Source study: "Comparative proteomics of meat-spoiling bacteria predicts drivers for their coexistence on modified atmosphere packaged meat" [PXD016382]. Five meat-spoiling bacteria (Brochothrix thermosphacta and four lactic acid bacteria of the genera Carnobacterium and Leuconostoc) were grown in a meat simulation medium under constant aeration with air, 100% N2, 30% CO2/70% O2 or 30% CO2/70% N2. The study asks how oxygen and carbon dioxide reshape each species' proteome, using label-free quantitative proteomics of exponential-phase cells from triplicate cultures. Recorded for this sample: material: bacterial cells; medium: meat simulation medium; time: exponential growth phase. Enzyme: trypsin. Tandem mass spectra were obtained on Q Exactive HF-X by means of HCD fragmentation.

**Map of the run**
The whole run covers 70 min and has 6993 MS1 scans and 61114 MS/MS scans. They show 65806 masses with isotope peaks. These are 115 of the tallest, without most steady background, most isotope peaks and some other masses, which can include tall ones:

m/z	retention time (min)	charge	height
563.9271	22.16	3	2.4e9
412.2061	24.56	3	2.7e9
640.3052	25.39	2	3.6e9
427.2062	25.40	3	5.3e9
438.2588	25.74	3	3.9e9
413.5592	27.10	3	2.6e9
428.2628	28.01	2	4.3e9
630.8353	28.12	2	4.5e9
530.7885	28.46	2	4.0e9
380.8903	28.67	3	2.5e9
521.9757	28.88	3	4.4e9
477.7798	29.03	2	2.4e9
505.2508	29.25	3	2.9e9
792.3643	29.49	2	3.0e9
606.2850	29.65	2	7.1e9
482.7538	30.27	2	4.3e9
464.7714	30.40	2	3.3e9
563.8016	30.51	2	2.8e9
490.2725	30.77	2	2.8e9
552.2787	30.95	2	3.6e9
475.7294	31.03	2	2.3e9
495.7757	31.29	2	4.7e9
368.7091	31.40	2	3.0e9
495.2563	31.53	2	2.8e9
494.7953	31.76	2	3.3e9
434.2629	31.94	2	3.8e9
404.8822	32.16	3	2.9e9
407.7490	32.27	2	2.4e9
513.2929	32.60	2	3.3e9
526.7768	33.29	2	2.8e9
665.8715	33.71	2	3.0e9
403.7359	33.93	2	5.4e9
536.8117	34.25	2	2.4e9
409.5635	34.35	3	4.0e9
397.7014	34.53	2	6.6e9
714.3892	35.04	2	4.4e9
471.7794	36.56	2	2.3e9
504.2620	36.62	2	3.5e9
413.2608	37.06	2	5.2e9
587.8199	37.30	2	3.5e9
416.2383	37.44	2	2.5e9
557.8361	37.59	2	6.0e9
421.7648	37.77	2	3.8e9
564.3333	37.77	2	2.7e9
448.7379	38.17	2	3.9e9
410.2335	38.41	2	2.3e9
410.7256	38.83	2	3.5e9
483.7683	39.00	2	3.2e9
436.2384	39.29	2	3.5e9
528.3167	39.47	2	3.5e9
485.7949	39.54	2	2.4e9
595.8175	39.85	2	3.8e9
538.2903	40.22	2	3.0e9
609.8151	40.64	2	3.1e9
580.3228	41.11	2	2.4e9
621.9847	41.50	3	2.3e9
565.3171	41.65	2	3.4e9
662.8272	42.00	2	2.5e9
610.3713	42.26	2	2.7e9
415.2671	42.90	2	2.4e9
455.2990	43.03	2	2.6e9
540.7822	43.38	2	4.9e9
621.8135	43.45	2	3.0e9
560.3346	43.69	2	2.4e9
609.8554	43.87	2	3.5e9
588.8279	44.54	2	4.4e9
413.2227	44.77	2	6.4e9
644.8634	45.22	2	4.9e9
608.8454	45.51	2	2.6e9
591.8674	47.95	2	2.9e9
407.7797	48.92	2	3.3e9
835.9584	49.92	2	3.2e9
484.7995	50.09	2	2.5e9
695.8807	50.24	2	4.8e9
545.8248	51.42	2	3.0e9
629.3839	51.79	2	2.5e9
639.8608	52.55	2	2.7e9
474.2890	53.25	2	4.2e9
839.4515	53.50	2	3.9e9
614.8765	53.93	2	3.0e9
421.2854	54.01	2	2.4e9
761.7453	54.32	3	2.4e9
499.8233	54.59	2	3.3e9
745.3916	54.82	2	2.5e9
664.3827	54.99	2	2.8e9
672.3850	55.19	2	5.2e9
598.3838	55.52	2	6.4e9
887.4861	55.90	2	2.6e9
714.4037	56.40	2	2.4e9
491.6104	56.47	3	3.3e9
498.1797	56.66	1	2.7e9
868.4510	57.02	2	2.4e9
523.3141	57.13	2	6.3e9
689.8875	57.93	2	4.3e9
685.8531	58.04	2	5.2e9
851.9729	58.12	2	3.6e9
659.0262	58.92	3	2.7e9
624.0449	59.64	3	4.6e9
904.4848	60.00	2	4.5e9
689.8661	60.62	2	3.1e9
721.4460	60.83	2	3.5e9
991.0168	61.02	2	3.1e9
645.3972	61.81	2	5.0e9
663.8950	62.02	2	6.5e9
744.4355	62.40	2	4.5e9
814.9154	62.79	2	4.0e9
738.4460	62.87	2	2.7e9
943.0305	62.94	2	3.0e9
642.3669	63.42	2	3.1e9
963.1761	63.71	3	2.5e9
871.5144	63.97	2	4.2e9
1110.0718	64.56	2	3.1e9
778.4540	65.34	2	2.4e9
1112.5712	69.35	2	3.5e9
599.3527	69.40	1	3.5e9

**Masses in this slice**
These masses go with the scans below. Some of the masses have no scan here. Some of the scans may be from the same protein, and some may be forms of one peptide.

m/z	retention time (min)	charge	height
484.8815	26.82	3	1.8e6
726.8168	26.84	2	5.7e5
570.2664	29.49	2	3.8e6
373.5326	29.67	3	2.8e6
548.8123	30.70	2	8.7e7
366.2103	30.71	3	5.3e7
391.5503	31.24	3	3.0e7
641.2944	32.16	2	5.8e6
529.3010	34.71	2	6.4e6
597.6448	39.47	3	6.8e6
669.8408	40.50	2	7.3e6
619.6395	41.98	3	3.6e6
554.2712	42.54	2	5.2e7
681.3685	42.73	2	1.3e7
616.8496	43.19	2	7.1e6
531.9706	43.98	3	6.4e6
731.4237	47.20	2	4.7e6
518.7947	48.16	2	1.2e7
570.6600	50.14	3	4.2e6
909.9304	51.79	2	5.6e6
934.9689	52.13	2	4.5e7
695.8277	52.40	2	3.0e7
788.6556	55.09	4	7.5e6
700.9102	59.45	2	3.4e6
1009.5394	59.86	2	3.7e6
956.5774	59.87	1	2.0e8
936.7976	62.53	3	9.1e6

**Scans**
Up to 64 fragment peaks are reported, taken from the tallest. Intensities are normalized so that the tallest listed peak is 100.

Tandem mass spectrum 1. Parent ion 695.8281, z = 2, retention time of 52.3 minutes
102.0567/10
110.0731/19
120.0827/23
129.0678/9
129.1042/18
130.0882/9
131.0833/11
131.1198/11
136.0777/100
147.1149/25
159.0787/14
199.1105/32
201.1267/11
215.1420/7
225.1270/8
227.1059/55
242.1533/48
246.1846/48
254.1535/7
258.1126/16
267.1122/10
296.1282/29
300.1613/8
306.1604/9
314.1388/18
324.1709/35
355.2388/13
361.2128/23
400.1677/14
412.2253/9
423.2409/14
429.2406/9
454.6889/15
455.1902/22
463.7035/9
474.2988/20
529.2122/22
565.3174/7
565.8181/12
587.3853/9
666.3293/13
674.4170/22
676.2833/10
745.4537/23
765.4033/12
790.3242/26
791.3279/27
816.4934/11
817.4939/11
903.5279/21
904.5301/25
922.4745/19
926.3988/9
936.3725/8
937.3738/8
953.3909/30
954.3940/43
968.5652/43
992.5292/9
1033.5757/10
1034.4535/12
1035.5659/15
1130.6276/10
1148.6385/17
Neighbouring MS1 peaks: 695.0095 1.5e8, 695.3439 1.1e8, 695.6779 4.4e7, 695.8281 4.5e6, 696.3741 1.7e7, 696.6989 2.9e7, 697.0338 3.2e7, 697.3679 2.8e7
Peak assignments: imm Y at 136.08, imm F at 120.08, b3 at 258.11, y8 at 1034.45, b2 at 129.07
Peptide call: AGEVDATDYFFR
Chance of being right: 0.90

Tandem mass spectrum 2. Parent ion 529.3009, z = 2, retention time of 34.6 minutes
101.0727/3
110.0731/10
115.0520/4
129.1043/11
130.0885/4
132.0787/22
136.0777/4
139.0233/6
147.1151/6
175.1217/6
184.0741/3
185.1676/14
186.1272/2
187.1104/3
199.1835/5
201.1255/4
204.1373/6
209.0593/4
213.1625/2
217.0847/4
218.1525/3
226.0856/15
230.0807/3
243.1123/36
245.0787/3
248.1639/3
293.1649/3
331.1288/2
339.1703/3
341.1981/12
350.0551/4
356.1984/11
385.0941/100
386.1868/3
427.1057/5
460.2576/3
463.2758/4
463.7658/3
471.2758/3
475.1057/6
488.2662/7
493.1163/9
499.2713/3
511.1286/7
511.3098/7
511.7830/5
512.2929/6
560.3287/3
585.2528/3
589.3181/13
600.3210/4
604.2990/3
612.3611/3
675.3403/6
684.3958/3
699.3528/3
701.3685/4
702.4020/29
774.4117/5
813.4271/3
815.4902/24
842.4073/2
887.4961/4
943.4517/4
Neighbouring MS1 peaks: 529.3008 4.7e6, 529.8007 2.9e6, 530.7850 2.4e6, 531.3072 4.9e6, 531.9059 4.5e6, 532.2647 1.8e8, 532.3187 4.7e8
Peak assignments: b2 at 243.11, y6 at 702.40, y7 at 815.49, b2-NH3 at 226.09, y5 at 589.32, y3 at 341.20, y1-H2O at 129.10, b3 at 356.20, imm H at 110.07, y4 at 488.27, y2 at 204.14, y1 at 147.12, y8-H2O²⁺ at 463.28, y1-NH3 at 130.09, imm Q at 101.07, b3-NH3 at 339.17, y6-H2O at 684.40, y2-NH3 at 187.11, y8-NH3²⁺ at 463.77, LTFH internal at 499.27, TFH internal at 386.19, y2-H2O at 186.13
Peptide call: NQILTFHGK
Chance of being right: 0.99
Probably co-isolated: M(+15.99)TAQHILVADEAAAK (3+), giving y2 at 218.15, b5 at 585.25, y6 at 604.30, y7 at 675.34, y8 at 774.41, y9 at 887.50

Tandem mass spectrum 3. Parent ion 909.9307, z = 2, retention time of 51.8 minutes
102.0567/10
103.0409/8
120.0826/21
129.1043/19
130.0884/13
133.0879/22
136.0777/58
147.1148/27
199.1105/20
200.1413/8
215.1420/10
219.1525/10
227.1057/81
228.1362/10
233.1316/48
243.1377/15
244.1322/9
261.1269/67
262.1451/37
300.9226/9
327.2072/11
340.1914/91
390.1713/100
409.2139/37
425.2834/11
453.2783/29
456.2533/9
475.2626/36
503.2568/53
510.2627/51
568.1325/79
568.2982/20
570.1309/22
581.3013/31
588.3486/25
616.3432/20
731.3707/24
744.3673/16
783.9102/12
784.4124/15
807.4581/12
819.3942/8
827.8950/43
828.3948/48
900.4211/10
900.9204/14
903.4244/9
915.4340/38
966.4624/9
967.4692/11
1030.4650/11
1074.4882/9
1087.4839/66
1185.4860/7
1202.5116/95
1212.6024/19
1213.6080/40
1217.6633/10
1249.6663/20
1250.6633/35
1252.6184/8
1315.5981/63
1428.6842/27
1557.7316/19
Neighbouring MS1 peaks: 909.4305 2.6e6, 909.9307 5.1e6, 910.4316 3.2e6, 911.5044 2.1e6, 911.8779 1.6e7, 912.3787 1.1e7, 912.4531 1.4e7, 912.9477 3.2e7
Peak assignments: b3 at 390.17, y11 at 1202.51, PEL internal at 340.19, PE internal at 227.11, b2 at 261.13, y10 at 1087.48, y12 at 1315.60, imm Y at 136.08, b4 at 503.26, y4 at 510.26, a2 at 233.13, y15²⁺ 13C at 828.39, y15²⁺ at 827.90, y8 at 915.43, y3 at 409.21, y2 at 262.15, a4 at 475.26, y5 at 581.30, PELL internal at 453.28, y13 at 1428.68, y1 at 147.11, a5 at 588.35, b6 at 731.37, imm F at 120.08, b5 at 616.34, PE-CO internal at 199.11, y14 at 1557.73, y1-H2O at 129.10, y6 at 744.37, EL internal at 243.14, p-NH3²⁺ at 900.92, y1-NH3 at 130.09, y9 at 1030.47, EL-CO internal at 215.14, p-H2O²⁺ at 900.42, imm E at 102.06, b10 at 1074.49, b8 at 903.42, y2-H2O at 244.13, y11-NH3 at 1185.49
Peptide call: YPELLDGDGNYATFDK with an M+1 precursor
Chance of being right: 0.99

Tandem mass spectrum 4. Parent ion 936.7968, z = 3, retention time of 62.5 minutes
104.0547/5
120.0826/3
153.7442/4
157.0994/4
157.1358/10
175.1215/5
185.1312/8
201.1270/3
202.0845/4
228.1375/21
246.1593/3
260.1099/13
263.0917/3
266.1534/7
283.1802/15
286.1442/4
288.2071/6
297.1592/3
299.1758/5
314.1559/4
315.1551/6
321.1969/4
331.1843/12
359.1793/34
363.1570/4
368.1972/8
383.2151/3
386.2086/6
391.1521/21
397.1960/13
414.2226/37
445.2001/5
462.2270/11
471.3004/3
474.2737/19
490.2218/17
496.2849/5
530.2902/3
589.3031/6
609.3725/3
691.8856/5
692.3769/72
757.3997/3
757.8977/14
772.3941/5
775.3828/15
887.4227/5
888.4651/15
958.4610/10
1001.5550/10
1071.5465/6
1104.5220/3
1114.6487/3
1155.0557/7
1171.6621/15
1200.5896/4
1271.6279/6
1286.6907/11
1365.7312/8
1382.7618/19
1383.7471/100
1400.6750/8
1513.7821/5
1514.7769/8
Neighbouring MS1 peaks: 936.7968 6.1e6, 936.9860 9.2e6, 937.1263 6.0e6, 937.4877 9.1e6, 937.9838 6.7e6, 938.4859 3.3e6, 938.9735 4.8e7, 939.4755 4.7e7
Peak assignments: a2 at 157.14, y8 at 958.46, y12 at 1400.68, b2 at 185.13, b4-H2O at 368.20, b4 at 386.21, y9 at 1071.55, y11 at 1271.63, y1 at 175.12, imm M at 104.05, y7 at 887.42, y6 at 772.39, b3 at 299.18, y10 at 1200.59, y2 at 246.16, y4 at 530.29, y19²⁺ at 1104.52, imm F at 120.08
Peptide call: ALNSLTTDEMAFIEAEIADNQFHAR with an M+1 precursor
Chance of being right: 0.90

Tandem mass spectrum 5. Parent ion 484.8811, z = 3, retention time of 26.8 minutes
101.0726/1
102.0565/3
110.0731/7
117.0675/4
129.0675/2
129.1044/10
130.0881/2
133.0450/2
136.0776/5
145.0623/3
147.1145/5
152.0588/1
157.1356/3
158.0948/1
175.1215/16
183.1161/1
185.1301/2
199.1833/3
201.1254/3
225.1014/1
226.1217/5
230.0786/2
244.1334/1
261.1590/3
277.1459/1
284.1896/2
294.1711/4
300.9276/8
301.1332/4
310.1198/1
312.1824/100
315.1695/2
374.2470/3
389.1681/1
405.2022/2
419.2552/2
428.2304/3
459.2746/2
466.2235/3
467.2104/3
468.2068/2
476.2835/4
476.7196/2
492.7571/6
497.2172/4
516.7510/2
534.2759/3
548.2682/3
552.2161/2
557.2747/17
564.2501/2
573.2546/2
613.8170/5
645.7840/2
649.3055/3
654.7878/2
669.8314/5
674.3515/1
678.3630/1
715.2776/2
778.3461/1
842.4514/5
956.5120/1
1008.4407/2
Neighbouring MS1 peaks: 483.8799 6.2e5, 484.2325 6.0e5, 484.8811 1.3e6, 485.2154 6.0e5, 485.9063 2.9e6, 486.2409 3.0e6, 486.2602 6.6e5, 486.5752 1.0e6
Peak assignments: y1-H2O at 129.10, imm H at 110.07, y1 at 147.11, imm Y at 136.08, a2 at 117.07, y5 at 649.31, y4 at 534.28, y2 at 261.16, imm E at 102.06, y3 at 374.25, b2 at 145.06, y10²⁺ at 654.79, imm C(cam) at 133.05, y1-NH3 at 130.09, y10-H2O²⁺ at 645.78, y9²⁺ at 573.25, y8 at 1008.44, y9-H2O²⁺ at 564.25, y6 at 778.35, y2-NH3 at 244.13
Peptide call: GSYHTEEDC(+57.02)LNK
Chance of being right: 0.99

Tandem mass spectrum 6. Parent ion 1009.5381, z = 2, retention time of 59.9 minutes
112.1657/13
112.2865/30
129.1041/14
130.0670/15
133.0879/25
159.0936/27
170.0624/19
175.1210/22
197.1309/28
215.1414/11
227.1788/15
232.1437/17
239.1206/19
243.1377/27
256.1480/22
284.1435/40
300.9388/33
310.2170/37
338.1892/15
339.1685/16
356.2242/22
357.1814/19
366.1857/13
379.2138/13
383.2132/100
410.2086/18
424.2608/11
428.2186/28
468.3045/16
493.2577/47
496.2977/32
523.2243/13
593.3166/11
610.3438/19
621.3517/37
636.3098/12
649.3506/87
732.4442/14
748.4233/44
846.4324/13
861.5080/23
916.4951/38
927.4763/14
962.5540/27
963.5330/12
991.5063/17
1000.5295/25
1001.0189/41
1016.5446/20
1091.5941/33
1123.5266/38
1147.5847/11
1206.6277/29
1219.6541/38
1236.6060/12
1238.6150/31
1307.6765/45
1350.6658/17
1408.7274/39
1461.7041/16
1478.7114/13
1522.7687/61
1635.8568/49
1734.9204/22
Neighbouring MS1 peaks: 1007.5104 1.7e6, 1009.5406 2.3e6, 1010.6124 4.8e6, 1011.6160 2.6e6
Peak assignments: b3 at 383.21, y6 at 649.35, y14 at 1522.77, y15 at 1635.86, y4 at 493.26, y12 at 1307.68, y7 at 748.42, p-NH3²⁺ at 1001.02, b2 at 284.14, y13 at 1408.73, y17²⁺ at 916.50, PVL internal at 310.22, y10 at 1091.59, b4 at 496.30, y11 at 1206.63, PV internal at 197.13, imm W at 159.09, y9 at 962.55, p-H2O²⁺ at 1000.53, y8 at 861.51, y16 at 1734.92, y1 at 175.12, a2 at 256.15, b5 at 610.34, y2 at 232.14, a4 at 468.30, b8 at 927.48, y3 at 379.21, PVLN internal at 424.26, b5-NH3 at 593.32, TL internal at 215.14
Peptide call: WPVLNTTDETLVGVNFGR
Chance of being right: 0.99
Probably co-isolated: ELNAIQNLGAMDILC(+57.02)TDK (2+), giving b2 at 243.14, b3 at 357.18, b4 at 428.22, y4 at 523.22, y5 at 636.31, y10 at 1123.53, y11 at 1236.61, y12 at 1350.67, y13 at 1478.71

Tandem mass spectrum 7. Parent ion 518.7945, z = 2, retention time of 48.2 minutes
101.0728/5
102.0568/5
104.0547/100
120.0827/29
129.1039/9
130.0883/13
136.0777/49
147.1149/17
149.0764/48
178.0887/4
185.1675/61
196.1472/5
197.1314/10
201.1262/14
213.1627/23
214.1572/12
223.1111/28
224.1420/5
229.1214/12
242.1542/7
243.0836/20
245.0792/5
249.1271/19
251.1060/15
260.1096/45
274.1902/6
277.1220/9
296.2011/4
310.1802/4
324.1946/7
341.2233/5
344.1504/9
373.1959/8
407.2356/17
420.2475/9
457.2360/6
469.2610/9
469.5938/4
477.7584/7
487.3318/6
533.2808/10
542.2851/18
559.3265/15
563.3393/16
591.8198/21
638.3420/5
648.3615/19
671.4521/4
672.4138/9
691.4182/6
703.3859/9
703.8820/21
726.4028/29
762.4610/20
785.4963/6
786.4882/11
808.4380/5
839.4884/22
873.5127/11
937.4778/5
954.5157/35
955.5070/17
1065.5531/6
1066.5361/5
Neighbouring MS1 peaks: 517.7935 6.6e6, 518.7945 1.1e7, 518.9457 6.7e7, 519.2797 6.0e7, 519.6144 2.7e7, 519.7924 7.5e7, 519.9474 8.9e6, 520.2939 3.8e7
Peak assignments: imm Y at 136.08, a2 at 223.11, y1 at 147.11, b2 at 251.11, y1-NH3 at 130.09, y8 at 873.51, y7 at 786.49, y1-H2O at 129.10, y4 at 487.33, y6 at 671.45
Peptide call: YSDALNLIK
Chance of being right: 0.85
Alternatives: other [0.15]

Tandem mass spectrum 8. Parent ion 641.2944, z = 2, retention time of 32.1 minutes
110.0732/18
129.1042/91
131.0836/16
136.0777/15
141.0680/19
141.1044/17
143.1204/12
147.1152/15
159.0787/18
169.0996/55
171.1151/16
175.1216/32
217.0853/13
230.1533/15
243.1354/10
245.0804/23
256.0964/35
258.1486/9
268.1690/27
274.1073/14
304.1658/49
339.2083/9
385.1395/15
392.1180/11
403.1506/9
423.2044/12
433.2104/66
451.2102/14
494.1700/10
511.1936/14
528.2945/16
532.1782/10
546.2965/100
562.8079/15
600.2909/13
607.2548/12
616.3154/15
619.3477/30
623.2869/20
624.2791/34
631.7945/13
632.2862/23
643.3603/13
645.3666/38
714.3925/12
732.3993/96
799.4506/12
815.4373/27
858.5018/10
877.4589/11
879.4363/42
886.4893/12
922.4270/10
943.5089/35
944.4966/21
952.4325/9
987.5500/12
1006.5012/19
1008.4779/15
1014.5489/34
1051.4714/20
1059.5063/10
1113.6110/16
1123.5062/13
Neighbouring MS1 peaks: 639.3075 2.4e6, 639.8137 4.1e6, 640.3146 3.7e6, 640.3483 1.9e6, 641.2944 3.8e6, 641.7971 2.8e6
Peak assignments: y4 at 546.30, y6 at 732.40, y3 at 433.21, y2 at 304.17, y7 at 879.44, y5 at 645.37, b3-H2O at 256.10, y1 at 175.12, y7-CH4SO at 815.44, p-H2O²⁺ at 632.29, DE internal at 245.08, b2-H2O at 141.07, b2 at 159.08, a2 at 131.08, y8 at 1008.48, b4-H2O at 385.14, b3 at 274.11, y9 at 1123.51, TD internal at 217.09, y6-H2O at 714.39, DEM(+15.99) internal at 392.12, y9-CH4SO at 1059.51, IE internal at 243.14, b5-H2O at 532.18, b4 at 403.15
Peptide call: GTDEM(+15.99)SVIEER
Chance of being right: 0.99

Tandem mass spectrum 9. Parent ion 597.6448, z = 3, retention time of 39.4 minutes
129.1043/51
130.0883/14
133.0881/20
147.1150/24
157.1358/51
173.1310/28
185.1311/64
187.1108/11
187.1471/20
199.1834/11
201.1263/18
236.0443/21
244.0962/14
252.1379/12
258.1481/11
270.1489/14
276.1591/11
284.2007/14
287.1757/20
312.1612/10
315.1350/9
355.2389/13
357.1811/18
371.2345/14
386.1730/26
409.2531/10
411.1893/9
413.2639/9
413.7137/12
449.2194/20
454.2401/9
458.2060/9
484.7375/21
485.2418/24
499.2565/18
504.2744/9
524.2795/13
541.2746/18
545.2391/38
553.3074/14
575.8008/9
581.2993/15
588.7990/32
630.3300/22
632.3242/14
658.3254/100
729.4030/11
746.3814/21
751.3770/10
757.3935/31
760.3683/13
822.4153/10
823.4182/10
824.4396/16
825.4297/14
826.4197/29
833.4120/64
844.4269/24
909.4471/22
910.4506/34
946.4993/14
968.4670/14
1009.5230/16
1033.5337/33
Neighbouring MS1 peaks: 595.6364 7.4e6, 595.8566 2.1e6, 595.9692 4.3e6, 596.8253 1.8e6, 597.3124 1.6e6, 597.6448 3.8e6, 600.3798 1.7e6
Peak assignments: b6 at 658.33, y7 at 833.41, y1-H2O at 129.10, b5 at 545.24, y9 at 1033.53, b7 at 757.39, b8-H2O at 826.42, b8 at 844.43, y1 at 147.12, a6 at 630.33, y6 at 746.38, QEV internal at 357.18, y1-NH3 at 130.09, y8 at 946.50, b8-H2O²⁺ at 413.71, y2-H2O at 258.15, y2 at 276.16, a7 at 729.40, b15²⁺ at 822.42, y4 at 504.27, b4 at 458.21
Peptide call: RGEDSLVSLSNQEVEK with an M+1 precursor
Chance of being right: 0.99

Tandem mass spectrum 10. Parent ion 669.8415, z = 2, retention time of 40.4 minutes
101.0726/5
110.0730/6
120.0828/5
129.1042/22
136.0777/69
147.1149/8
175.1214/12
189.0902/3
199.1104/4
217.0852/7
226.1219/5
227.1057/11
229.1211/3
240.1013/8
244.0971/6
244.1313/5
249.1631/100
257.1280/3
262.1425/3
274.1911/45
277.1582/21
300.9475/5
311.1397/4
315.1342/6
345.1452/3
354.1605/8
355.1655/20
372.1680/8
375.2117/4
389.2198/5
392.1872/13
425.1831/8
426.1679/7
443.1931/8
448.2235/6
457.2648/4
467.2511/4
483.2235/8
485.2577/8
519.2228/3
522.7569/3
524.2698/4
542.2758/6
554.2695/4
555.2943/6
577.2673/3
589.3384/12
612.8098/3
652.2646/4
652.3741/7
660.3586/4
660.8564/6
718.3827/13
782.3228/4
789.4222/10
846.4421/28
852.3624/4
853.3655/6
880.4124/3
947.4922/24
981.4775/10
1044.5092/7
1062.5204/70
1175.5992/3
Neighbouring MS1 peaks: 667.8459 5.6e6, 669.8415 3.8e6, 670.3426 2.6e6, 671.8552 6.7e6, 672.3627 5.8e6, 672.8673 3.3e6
Peak assignments: a2 at 249.16, y10 at 1062.52, imm Y at 136.08, y2 at 274.19, y8 at 846.44, y9 at 947.49, b2 at 277.16, y6 at 718.38, b3 at 392.19, y5 at 589.34, y1 at 175.12, y7 at 789.42, y10-H2O at 1044.51, DT internal at 217.09, y3 at 389.22, y11 at 1175.60, ID internal at 229.12, DTGA internal at 345.15, DT-CO internal at 189.09, y10-H2O²⁺ at 522.76
Peptide call: YIDTGAESIDVR
Chance of being right: 0.99

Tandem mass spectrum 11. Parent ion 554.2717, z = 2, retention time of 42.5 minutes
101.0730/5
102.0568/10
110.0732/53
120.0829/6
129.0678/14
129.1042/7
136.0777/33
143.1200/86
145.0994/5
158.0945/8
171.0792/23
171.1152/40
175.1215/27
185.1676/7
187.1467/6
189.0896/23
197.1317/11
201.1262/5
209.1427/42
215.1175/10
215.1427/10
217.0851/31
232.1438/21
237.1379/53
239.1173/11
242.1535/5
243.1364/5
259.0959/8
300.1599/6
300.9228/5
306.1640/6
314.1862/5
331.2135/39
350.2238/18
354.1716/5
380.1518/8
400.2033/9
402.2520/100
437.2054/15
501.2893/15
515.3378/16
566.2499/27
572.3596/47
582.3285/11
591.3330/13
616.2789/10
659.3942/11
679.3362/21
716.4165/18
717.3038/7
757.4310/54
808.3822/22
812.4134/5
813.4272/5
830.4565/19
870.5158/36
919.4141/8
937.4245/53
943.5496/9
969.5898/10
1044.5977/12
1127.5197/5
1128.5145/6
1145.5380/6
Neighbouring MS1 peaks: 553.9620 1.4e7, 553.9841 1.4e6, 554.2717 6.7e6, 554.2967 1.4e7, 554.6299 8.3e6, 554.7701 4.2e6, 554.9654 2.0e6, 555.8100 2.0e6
Peak assignments: a2 at 143.12, y7 at 937.42, b2 at 171.12, y4 at 566.25, y1 at 175.12, y6 at 808.38, y5 at 679.34, y3 at 437.21, imm E at 102.06, y1-NH3 at 158.09, y7-H2O at 919.41, b3 at 300.16, y2 at 306.16
Peptide call: AVEEIEMMR
Chance of being right: 0.99
Probably co-isolated: TDYVHTLNGSGLAVGR (3+), giving b2 at 217.09, y2 at 232.14, y3 at 331.21, b3 at 380.15, y4 at 402.25, y5 at 515.34, y6 at 572.36, b5 at 616.28, y7 at 659.39, y8 at 716.42, y9 at 830.46, y10 at 943.55, y11 at 1044.60, b11 at 1145.54

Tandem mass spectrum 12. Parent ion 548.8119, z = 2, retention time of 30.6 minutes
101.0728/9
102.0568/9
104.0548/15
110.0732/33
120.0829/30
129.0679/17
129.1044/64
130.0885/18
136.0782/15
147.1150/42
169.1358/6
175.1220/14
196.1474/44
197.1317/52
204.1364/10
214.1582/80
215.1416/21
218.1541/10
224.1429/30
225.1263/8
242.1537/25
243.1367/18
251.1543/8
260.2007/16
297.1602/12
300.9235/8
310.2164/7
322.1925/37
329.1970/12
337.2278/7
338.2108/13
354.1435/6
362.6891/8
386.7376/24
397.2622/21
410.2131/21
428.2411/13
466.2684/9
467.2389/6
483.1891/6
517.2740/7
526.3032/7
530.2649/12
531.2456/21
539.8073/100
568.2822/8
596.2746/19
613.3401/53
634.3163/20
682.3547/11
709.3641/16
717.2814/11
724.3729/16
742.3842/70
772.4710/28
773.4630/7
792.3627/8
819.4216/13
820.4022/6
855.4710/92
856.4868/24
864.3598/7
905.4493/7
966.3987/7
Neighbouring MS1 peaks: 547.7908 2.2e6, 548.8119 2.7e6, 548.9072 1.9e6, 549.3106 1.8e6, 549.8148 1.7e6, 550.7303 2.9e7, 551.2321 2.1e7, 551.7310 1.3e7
Peak assignments: p-H2O²⁺ at 539.81, y7 at 855.47, a2 at 214.16, y6 at 742.38, y1-H2O at 129.10, y5 at 613.34, y1 at 147.12, imm H at 110.07, b2-H2O at 224.14, b2 at 242.15, IE-CO internal at 215.14, y3 at 397.26, b7-H2O²⁺ at 410.21, IE internal at 243.14, y1-NH3 at 130.09, y6-H2O at 724.37, y2 at 260.20, y7²⁺ at 428.24, b3-NH3 at 338.21, b6-H2O at 682.35, imm E at 102.06, a1 at 101.07, b4-H2O at 466.27, HL internal at 251.15, y6-H2O²⁺ at 362.69, b2-NH3 at 225.13, y4 at 526.30, b3-H2O at 337.23, SEH internal at 354.14, ESEH internal at 483.19, b7-NH3 at 820.40
Peptide call: QIIESEHLK
Chance of being right: 0.99

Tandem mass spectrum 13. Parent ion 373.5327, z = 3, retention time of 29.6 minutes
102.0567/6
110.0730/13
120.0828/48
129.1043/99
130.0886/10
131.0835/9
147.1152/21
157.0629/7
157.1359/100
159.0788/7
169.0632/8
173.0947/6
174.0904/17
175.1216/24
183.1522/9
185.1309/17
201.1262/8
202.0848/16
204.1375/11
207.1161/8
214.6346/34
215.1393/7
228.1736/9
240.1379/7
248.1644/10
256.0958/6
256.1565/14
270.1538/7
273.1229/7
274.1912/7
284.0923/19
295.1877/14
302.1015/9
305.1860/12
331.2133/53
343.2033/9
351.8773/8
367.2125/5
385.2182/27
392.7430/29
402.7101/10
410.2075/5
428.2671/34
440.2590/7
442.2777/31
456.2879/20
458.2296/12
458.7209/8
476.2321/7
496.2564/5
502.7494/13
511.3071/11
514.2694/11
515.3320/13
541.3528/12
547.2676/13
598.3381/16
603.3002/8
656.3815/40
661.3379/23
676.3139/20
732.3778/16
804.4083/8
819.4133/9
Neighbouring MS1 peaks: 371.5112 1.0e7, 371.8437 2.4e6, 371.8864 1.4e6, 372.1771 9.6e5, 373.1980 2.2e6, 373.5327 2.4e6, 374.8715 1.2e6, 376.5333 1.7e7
Peak assignments: a2 at 157.14, y1 at 175.12, y5 at 676.31, b2 at 185.13, y4 at 547.27, y8²⁺ at 502.75, AEKE internal at 458.23, y6²⁺ at 402.71, y6 at 804.41, y7-NH3²⁺ at 458.72, y3 at 476.23, y2-NH3 at 273.12, imm E at 102.06
Peptide call: IAEKEAWDR with an M+1 precursor
Chance of being right: 0.98

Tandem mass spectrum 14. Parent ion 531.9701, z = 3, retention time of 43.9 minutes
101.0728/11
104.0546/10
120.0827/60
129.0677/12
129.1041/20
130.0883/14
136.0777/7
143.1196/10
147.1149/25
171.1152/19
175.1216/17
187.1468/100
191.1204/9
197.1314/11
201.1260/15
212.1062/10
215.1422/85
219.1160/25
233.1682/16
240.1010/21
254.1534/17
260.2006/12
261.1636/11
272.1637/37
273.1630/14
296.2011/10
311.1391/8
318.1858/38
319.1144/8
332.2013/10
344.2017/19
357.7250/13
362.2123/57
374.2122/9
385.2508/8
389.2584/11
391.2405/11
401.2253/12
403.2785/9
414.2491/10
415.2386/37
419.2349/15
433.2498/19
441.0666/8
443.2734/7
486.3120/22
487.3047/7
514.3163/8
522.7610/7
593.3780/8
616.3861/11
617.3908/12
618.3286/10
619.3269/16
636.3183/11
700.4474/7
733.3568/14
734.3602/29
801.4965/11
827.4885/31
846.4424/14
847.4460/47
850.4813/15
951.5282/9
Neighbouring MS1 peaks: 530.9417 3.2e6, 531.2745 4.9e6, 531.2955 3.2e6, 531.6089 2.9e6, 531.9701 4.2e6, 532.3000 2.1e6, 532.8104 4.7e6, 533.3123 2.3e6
Peak assignments: b9-NH3 at 847.45, y7 at 827.49, y1 at 147.11, b2-NH3 at 240.10, y1-NH3 at 130.09, b9-H2O at 846.44, y2 at 260.20, a1 at 101.07, b7-H2O at 636.32, y7²⁺ at 414.25, b3-NH3 at 311.14, imm Y at 136.08
Peptide call: QQAGPTALPHGLYLK
Chance of being right: 0.60
Alternatives: other [0.40]

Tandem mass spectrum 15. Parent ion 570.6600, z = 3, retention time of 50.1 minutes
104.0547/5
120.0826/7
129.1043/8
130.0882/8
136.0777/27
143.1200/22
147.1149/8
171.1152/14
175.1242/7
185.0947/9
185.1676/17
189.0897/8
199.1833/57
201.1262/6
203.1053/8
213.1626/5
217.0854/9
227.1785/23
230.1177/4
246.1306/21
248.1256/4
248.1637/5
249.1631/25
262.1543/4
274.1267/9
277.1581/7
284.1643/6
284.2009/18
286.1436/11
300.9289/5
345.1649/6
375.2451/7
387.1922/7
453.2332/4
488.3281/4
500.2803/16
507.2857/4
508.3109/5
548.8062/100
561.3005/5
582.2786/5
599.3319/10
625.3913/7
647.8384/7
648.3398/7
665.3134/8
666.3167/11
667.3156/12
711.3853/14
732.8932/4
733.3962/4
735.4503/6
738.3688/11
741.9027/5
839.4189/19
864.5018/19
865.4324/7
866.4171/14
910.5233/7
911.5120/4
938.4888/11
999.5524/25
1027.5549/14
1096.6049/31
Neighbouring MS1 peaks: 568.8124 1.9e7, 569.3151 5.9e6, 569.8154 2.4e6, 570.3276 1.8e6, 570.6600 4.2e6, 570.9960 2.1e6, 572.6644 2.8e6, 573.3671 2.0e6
Peak assignments: y9²⁺ at 548.81, a2 at 199.18, y9 at 1096.60, imm Y at 136.08, y8 at 999.55, b2 at 227.18, LG-CO internal at 143.12, b3 at 284.20, y8²⁺ at 500.28, LG internal at 171.12, GID internal at 286.14, y10²⁺ at 599.33, DT internal at 217.09, DT-CO internal at 189.09, y5 at 625.39, y1 at 175.12, y11-H2O²⁺ 13C at 648.34, y11-H2O²⁺ at 647.84, GIDT internal at 387.19, y3 at 375.25, IS internal at 201.13, y13²⁺ at 741.90, y4 at 488.33, y13-H2O²⁺ 13C at 733.40, y2 at 262.15, y13-H2O²⁺ at 732.89
Peptide call: ILGIDTPPNYHIISR with an M+1 precursor
Chance of being right: 0.99

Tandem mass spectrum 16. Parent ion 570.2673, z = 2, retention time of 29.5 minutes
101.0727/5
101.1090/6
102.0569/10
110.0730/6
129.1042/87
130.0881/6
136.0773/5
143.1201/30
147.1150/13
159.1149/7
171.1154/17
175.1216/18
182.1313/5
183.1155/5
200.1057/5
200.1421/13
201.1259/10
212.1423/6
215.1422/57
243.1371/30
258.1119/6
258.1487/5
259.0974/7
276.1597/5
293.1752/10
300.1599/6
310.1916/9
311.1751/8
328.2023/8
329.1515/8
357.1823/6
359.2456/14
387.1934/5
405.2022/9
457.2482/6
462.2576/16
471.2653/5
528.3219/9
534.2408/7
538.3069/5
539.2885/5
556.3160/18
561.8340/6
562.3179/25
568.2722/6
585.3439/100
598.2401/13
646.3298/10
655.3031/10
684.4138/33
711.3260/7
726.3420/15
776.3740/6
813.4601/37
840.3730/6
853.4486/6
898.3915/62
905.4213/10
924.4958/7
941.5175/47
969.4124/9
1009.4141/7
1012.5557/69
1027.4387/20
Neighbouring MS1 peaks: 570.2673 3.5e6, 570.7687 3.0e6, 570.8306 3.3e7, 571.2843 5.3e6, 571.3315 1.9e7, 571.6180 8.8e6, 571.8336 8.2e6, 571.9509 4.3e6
Against scan 11, this peptide measures about 31.99 Da heavier. Recurring here: scan 11's b2, b3 and y1. Moved by the same mass: scan 11's y4 to 598.24, y5 to 711.33, y6 to 840.37, y7 to 969.41.
Peak assignments: a2 at 143.12, y1 at 175.12, b2 at 171.12, y4 at 598.24, imm E at 102.06, y7-CH4SO at 905.42, y7 at 969.41, y4-CH4SO at 534.24, y5 at 711.33, y6 at 840.37, b3 at 300.16, y6-CH4SO at 776.37
Peptide call: AVEEIEM(+15.99)M(+15.99)R
Chance of being right: 0.90

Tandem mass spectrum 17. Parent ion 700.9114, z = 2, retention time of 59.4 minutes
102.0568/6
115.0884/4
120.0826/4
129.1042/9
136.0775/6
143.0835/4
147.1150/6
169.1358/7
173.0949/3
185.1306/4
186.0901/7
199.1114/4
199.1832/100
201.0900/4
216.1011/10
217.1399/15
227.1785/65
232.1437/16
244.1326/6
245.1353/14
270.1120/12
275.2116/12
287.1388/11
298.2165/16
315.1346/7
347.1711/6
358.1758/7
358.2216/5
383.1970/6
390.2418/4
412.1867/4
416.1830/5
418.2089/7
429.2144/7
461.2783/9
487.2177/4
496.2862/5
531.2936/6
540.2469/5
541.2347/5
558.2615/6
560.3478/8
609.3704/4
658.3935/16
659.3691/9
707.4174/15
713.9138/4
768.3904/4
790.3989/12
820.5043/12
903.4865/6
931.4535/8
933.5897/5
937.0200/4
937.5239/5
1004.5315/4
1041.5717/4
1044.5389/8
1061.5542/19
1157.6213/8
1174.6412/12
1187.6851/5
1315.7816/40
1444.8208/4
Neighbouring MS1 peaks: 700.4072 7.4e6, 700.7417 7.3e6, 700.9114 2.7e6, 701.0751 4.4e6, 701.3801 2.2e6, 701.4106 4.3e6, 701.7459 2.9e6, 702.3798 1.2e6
Peak assignments: a2 at 199.18, b2 at 227.18, y10 at 1061.55, y2 at 232.14, y7 at 790.40, y11 at 1174.64, y11-NH3 at 1157.62, y4 at 418.21, y5 at 531.29, y3 at 347.17, y8 at 903.49, y9 at 1004.53
Peptide call: ILIGTLMQIAN(+0.98)GR
Chance of being right: 0.99

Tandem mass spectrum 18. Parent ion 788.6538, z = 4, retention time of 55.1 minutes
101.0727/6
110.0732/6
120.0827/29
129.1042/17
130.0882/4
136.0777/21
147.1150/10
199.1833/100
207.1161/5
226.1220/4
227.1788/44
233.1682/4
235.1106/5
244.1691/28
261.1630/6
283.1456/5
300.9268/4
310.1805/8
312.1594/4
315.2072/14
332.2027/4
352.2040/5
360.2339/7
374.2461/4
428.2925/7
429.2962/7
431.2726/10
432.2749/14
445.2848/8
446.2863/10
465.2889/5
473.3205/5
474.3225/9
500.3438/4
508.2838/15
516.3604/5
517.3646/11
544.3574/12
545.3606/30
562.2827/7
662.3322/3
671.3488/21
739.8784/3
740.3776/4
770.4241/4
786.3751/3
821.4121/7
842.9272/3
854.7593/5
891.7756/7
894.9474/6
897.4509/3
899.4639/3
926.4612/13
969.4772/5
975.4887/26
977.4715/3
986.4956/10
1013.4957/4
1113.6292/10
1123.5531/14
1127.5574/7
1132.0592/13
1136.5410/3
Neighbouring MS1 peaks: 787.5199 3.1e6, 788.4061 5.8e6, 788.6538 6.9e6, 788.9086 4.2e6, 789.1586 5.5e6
Peak assignments: a2 at 199.18, b2 at 227.18, imm F at 120.08, imm Y at 136.08, y5 at 671.35, y1-H2O at 129.10, y4 at 508.28, y9 at 1123.55, y18²⁺ at 1132.06, y8 at 986.50, y1 at 147.12, y2 at 310.18, y13²⁺ at 821.41, y9²⁺ at 562.28, IF internal at 261.16, imm H at 110.07, y14²⁺ at 894.95, imm Q at 101.07, FS-CO internal at 207.12, y8-NH3 at 969.48, FS internal at 235.11, y1-NH3 at 130.09, IF-CO internal at 233.17, y25³⁺ at 1013.50, PDV internal at 312.16, b3 at 374.25, y12²⁺ 13C at 740.38, y7 at 899.46, y6 at 786.38, y12²⁺ at 739.88
Peptide call: LIFSQGN(+0.98)KPDVYFYNQLHSLDYPTYK
Chance of being right: 0.65
Alternatives: LIFSQGNKPDVYFYNQLHSLDYPTYK with an M+1 precursor [0.25]; LIFSQ(+0.98)GNKPDVYFYNQLHSLDYPTYK [0.05]

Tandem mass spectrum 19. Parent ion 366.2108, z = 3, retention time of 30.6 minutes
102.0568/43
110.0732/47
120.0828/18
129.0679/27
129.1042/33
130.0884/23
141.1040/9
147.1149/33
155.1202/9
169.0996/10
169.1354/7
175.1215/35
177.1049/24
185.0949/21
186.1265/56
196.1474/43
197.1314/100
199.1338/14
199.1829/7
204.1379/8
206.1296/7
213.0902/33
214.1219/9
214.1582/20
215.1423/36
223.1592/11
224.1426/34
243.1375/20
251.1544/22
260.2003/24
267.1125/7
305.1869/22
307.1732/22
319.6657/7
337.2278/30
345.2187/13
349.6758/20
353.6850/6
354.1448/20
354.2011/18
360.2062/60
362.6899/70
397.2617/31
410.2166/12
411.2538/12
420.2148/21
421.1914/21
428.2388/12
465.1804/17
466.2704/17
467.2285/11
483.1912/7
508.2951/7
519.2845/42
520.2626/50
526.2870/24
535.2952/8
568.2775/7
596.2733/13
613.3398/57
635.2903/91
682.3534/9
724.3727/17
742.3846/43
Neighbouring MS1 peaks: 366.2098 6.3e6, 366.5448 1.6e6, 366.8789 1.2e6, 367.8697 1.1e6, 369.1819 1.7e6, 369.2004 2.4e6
The same neutral mass as scan 12, in a different charge state and at about the same time. The peaks in common include that scan's y1, y2, y3, y5, y6 and y7²⁺.
Peak assignments: y6-H2O²⁺ at 362.69, p-H2O³⁺ at 360.21, y5 at 613.34, imm H at 110.07, y6 at 742.38, imm E at 102.06, b2-H2O at 224.14, y1-H2O at 129.10, y1 at 147.11, y3 at 397.26, b3-H2O at 337.23, y2 at 260.20, y1-NH3 at 130.09, y5²⁺ at 307.17, a2 at 214.16, SEH internal at 354.14, y6-H2O at 724.37, b4-H2O at 466.27, y3²⁺ at 199.13, y7²⁺ at 428.24, SEHL internal at 467.23, b6-H2O at 682.35, y4-H2O at 508.30, ESEH internal at 483.19
Peptide call: QIIESEHLK
Chance of being right: 0.99

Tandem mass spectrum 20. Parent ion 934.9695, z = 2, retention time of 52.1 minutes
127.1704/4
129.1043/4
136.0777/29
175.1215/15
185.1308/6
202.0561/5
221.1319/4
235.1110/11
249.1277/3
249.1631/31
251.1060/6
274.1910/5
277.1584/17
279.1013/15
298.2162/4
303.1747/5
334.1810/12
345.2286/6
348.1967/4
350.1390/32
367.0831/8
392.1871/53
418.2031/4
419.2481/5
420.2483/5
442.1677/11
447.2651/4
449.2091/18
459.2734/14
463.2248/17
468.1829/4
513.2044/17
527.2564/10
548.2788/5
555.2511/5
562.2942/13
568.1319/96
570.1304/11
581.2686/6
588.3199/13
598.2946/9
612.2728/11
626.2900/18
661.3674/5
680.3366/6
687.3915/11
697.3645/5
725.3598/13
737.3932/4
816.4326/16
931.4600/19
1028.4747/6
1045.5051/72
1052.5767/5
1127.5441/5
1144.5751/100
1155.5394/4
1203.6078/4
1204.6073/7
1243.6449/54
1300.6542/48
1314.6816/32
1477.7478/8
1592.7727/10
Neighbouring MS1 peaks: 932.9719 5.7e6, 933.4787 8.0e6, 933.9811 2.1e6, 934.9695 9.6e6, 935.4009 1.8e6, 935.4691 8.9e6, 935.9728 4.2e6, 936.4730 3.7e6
Peak assignments: y10 at 1144.58, y9 at 1045.51, y11 at 1243.64, b3 at 392.19, y12 at 1314.68, DYA internal at 350.14, a2 at 249.16, imm Y at 136.08, y8 at 931.46, b5 at 626.29, DYAV internal at 449.21, YDYA internal at 513.20, b2 at 277.16, y7 at 816.43, YD internal at 279.10, y1 at 175.12, y4 at 459.27, b6 at 725.36, y5 at 588.32, YAV internal at 334.18, YA internal at 235.11, y6 at 687.39, YDY internal at 442.17, y14 at 1592.77, a4 at 527.26, a5 at 598.29, y13 at 1477.75, YD-CO internal at 251.11, y9-NH3 at 1028.47, y3 at 345.23, y2 at 274.19, y10-NH3 at 1127.54, b4 at 555.25, a6 at 697.36
Peptide call: LYDYAVVNDEVENAVR
Chance of being right: 0.99

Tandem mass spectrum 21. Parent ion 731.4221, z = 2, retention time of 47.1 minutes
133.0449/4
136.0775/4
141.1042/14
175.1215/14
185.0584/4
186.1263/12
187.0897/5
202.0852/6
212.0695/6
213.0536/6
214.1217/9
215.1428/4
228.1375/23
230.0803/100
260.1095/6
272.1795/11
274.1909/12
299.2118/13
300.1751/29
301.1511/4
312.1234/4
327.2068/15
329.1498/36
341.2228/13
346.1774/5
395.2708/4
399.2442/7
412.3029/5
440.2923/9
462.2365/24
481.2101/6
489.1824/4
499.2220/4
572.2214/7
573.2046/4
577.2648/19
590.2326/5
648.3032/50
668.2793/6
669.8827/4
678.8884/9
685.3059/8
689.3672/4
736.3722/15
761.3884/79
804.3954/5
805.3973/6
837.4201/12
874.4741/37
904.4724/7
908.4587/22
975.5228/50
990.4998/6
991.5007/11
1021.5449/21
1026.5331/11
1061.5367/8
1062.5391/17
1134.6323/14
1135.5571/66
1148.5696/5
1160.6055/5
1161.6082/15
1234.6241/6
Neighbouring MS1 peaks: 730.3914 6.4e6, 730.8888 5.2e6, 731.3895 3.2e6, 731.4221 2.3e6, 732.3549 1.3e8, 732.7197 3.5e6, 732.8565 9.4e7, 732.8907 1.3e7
Peak assignments: b3 at 228.14, y8 at 908.46, y9 at 1021.54, y6 at 736.37, b4 at 327.21, y10 at 1134.63, y1 at 175.12, a4 at 299.21, y7 at 837.42, b5 at 440.29, imm Y at 136.08
Peptide call: VGAVIIATPATEYR with an M+1 precursor
Chance of being right: 0.99

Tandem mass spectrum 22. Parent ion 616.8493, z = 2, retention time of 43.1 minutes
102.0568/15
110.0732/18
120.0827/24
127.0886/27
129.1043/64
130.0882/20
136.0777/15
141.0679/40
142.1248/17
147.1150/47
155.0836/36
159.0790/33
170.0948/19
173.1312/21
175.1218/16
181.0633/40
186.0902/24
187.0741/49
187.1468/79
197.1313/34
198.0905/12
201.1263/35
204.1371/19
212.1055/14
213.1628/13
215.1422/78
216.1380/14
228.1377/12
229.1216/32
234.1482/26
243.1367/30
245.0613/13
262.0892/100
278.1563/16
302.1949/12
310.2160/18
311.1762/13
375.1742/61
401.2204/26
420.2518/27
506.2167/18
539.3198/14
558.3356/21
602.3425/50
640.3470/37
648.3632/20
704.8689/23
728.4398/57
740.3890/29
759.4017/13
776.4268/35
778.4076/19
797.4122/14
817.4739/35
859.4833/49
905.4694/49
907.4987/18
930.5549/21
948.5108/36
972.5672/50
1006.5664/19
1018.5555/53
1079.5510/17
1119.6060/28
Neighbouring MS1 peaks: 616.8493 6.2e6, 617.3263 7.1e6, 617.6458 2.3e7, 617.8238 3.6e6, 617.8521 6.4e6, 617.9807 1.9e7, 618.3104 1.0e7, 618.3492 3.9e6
Peak assignments: a2 at 187.15, b2 at 215.14, y1-H2O at 129.10, y9 at 1018.56, y8 at 905.47, y1 at 147.12, y7 at 776.43, b2-H2O at 197.13, y10 at 1119.61, y4 at 420.25, y2 at 234.15, y1-NH3 at 130.09, y6 at 648.36, b3-H2O at 310.22, imm E at 102.06, y2-H2O at 216.14, y7-NH3 at 759.40
Peptide call: ITLEQDISVSK
Chance of being right: 0.99

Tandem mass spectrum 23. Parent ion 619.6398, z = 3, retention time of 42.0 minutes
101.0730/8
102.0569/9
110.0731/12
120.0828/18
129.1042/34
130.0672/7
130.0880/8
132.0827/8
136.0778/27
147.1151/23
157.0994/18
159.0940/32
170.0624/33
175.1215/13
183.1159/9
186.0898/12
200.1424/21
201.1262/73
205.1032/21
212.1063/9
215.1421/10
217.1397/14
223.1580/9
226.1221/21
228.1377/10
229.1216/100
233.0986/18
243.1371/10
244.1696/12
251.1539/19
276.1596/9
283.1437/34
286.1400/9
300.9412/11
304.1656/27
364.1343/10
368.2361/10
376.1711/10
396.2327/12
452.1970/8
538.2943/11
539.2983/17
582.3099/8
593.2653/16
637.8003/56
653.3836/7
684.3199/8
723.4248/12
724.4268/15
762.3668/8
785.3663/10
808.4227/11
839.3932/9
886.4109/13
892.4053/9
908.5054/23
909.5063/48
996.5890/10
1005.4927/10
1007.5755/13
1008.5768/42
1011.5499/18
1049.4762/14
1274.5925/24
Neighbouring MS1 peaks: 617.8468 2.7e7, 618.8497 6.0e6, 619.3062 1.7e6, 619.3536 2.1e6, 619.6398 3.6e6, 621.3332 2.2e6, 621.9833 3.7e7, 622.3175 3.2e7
Peak assignments: y10²⁺ at 637.80, PNA internal at 283.14, imm W at 159.09, imm Y at 136.08, y2 at 304.17, y10 at 1274.59, y8 at 1049.48, y1 at 175.12, y7 at 886.41, PNAI internal at 396.23, imm H at 110.07, y6 at 785.37, imm E at 102.06, imm Q at 101.07, b5 at 582.31, b4-NH3 at 452.20, y5 at 684.32
Peptide call: WPNAIPQYTTQHDER with an M+1 precursor
Chance of being right: 0.90

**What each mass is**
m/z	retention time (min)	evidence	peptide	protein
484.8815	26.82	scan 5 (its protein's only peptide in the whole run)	GSYHTEEDC(+57.02)LNK	GyrI-like small molecule binding domain-containing protein (A0A5F0MRP8) (rests on one peptide)
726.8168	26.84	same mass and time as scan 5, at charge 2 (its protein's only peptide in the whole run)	GSYHTEEDC(+57.02)LNK	GyrI-like small molecule binding domain-containing protein (A0A5F0MRP8) (rests on one peptide)
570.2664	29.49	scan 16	AVEEIEM(+15.99)M(+15.99)R	gmk
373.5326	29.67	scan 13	IAEKEAWDR with an M+1 precursor	truA
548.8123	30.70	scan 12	QIIESEHLK	gmk
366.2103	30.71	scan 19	QIIESEHLK	gmk
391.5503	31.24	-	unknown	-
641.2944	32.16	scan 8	GTDEM(+15.99)SVIEER	gmk
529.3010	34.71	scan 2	NQILTFHGK	hemG
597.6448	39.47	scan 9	RGEDSLVSLSNQEVEK with an M+1 precursor	hemG
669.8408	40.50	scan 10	YIDTGAESIDVR	hemG
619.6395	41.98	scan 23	WPNAIPQYTTQHDER with an M+1 precursor	hemG
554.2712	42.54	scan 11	AVEEIEMMR	gmk
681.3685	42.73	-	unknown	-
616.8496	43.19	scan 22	ITLEQDISVSK	hemG
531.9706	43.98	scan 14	QQAGPTALPHGLYLK (uncertain)	truA, if the peptide is right
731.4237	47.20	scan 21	VGAVIIATPATEYR with an M+1 precursor	hemG
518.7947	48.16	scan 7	YSDALNLIK	hemG
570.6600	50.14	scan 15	ILGIDTPPNYHIISR with an M+1 precursor	hemG
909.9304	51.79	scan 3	YPELLDGDGNYATFDK with an M+1 precursor	hemG
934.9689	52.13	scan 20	LYDYAVVNDEVENAVR	gmk
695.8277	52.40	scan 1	AGEVDATDYFFR	gmk
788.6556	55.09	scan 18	LIFSQGN(+0.98)KPDVYFYNQLHSLDYPTYK (modification uncertain)	hemG
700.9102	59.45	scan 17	ILIGTLMQIAN(+0.98)GR	truA
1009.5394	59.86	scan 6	WPVLNTTDETLVGVNFGR	hemG
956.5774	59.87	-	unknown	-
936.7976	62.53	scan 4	ALNSLTTDEMAFIEAEIADNQFHAR with an M+1 precursor	truA

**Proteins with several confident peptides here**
- Scans 1, 8, 11, 12, 16, 19 and 20: 5 peptides of Guanylate kinase (gmk, A0A2R8A0N4). These scans cover residues 46-57, 139-149, 153-177 and 181-189 of its 204 residues.
- Scans 2, 3, 6, 7, 9, 10, 15, 18, 21, 22 and 23: 11 peptides of Coproporphyrinogen III oxidase (hemG, A0A7Z8CYB0). These scans cover residues 59-79, 87-112, 124-132, 144-154, 210-225, 271-284, 345-378 and 387-416 of its 467 residues.
- Scans 4, 13 and 17: 3 peptides of tRNA pseudouridine synthase A (truA, A0A2R7ZU35). These scans cover residues 81-105, 203-215 and 259-267 of its 276 residues. Scan 14 may belong here too.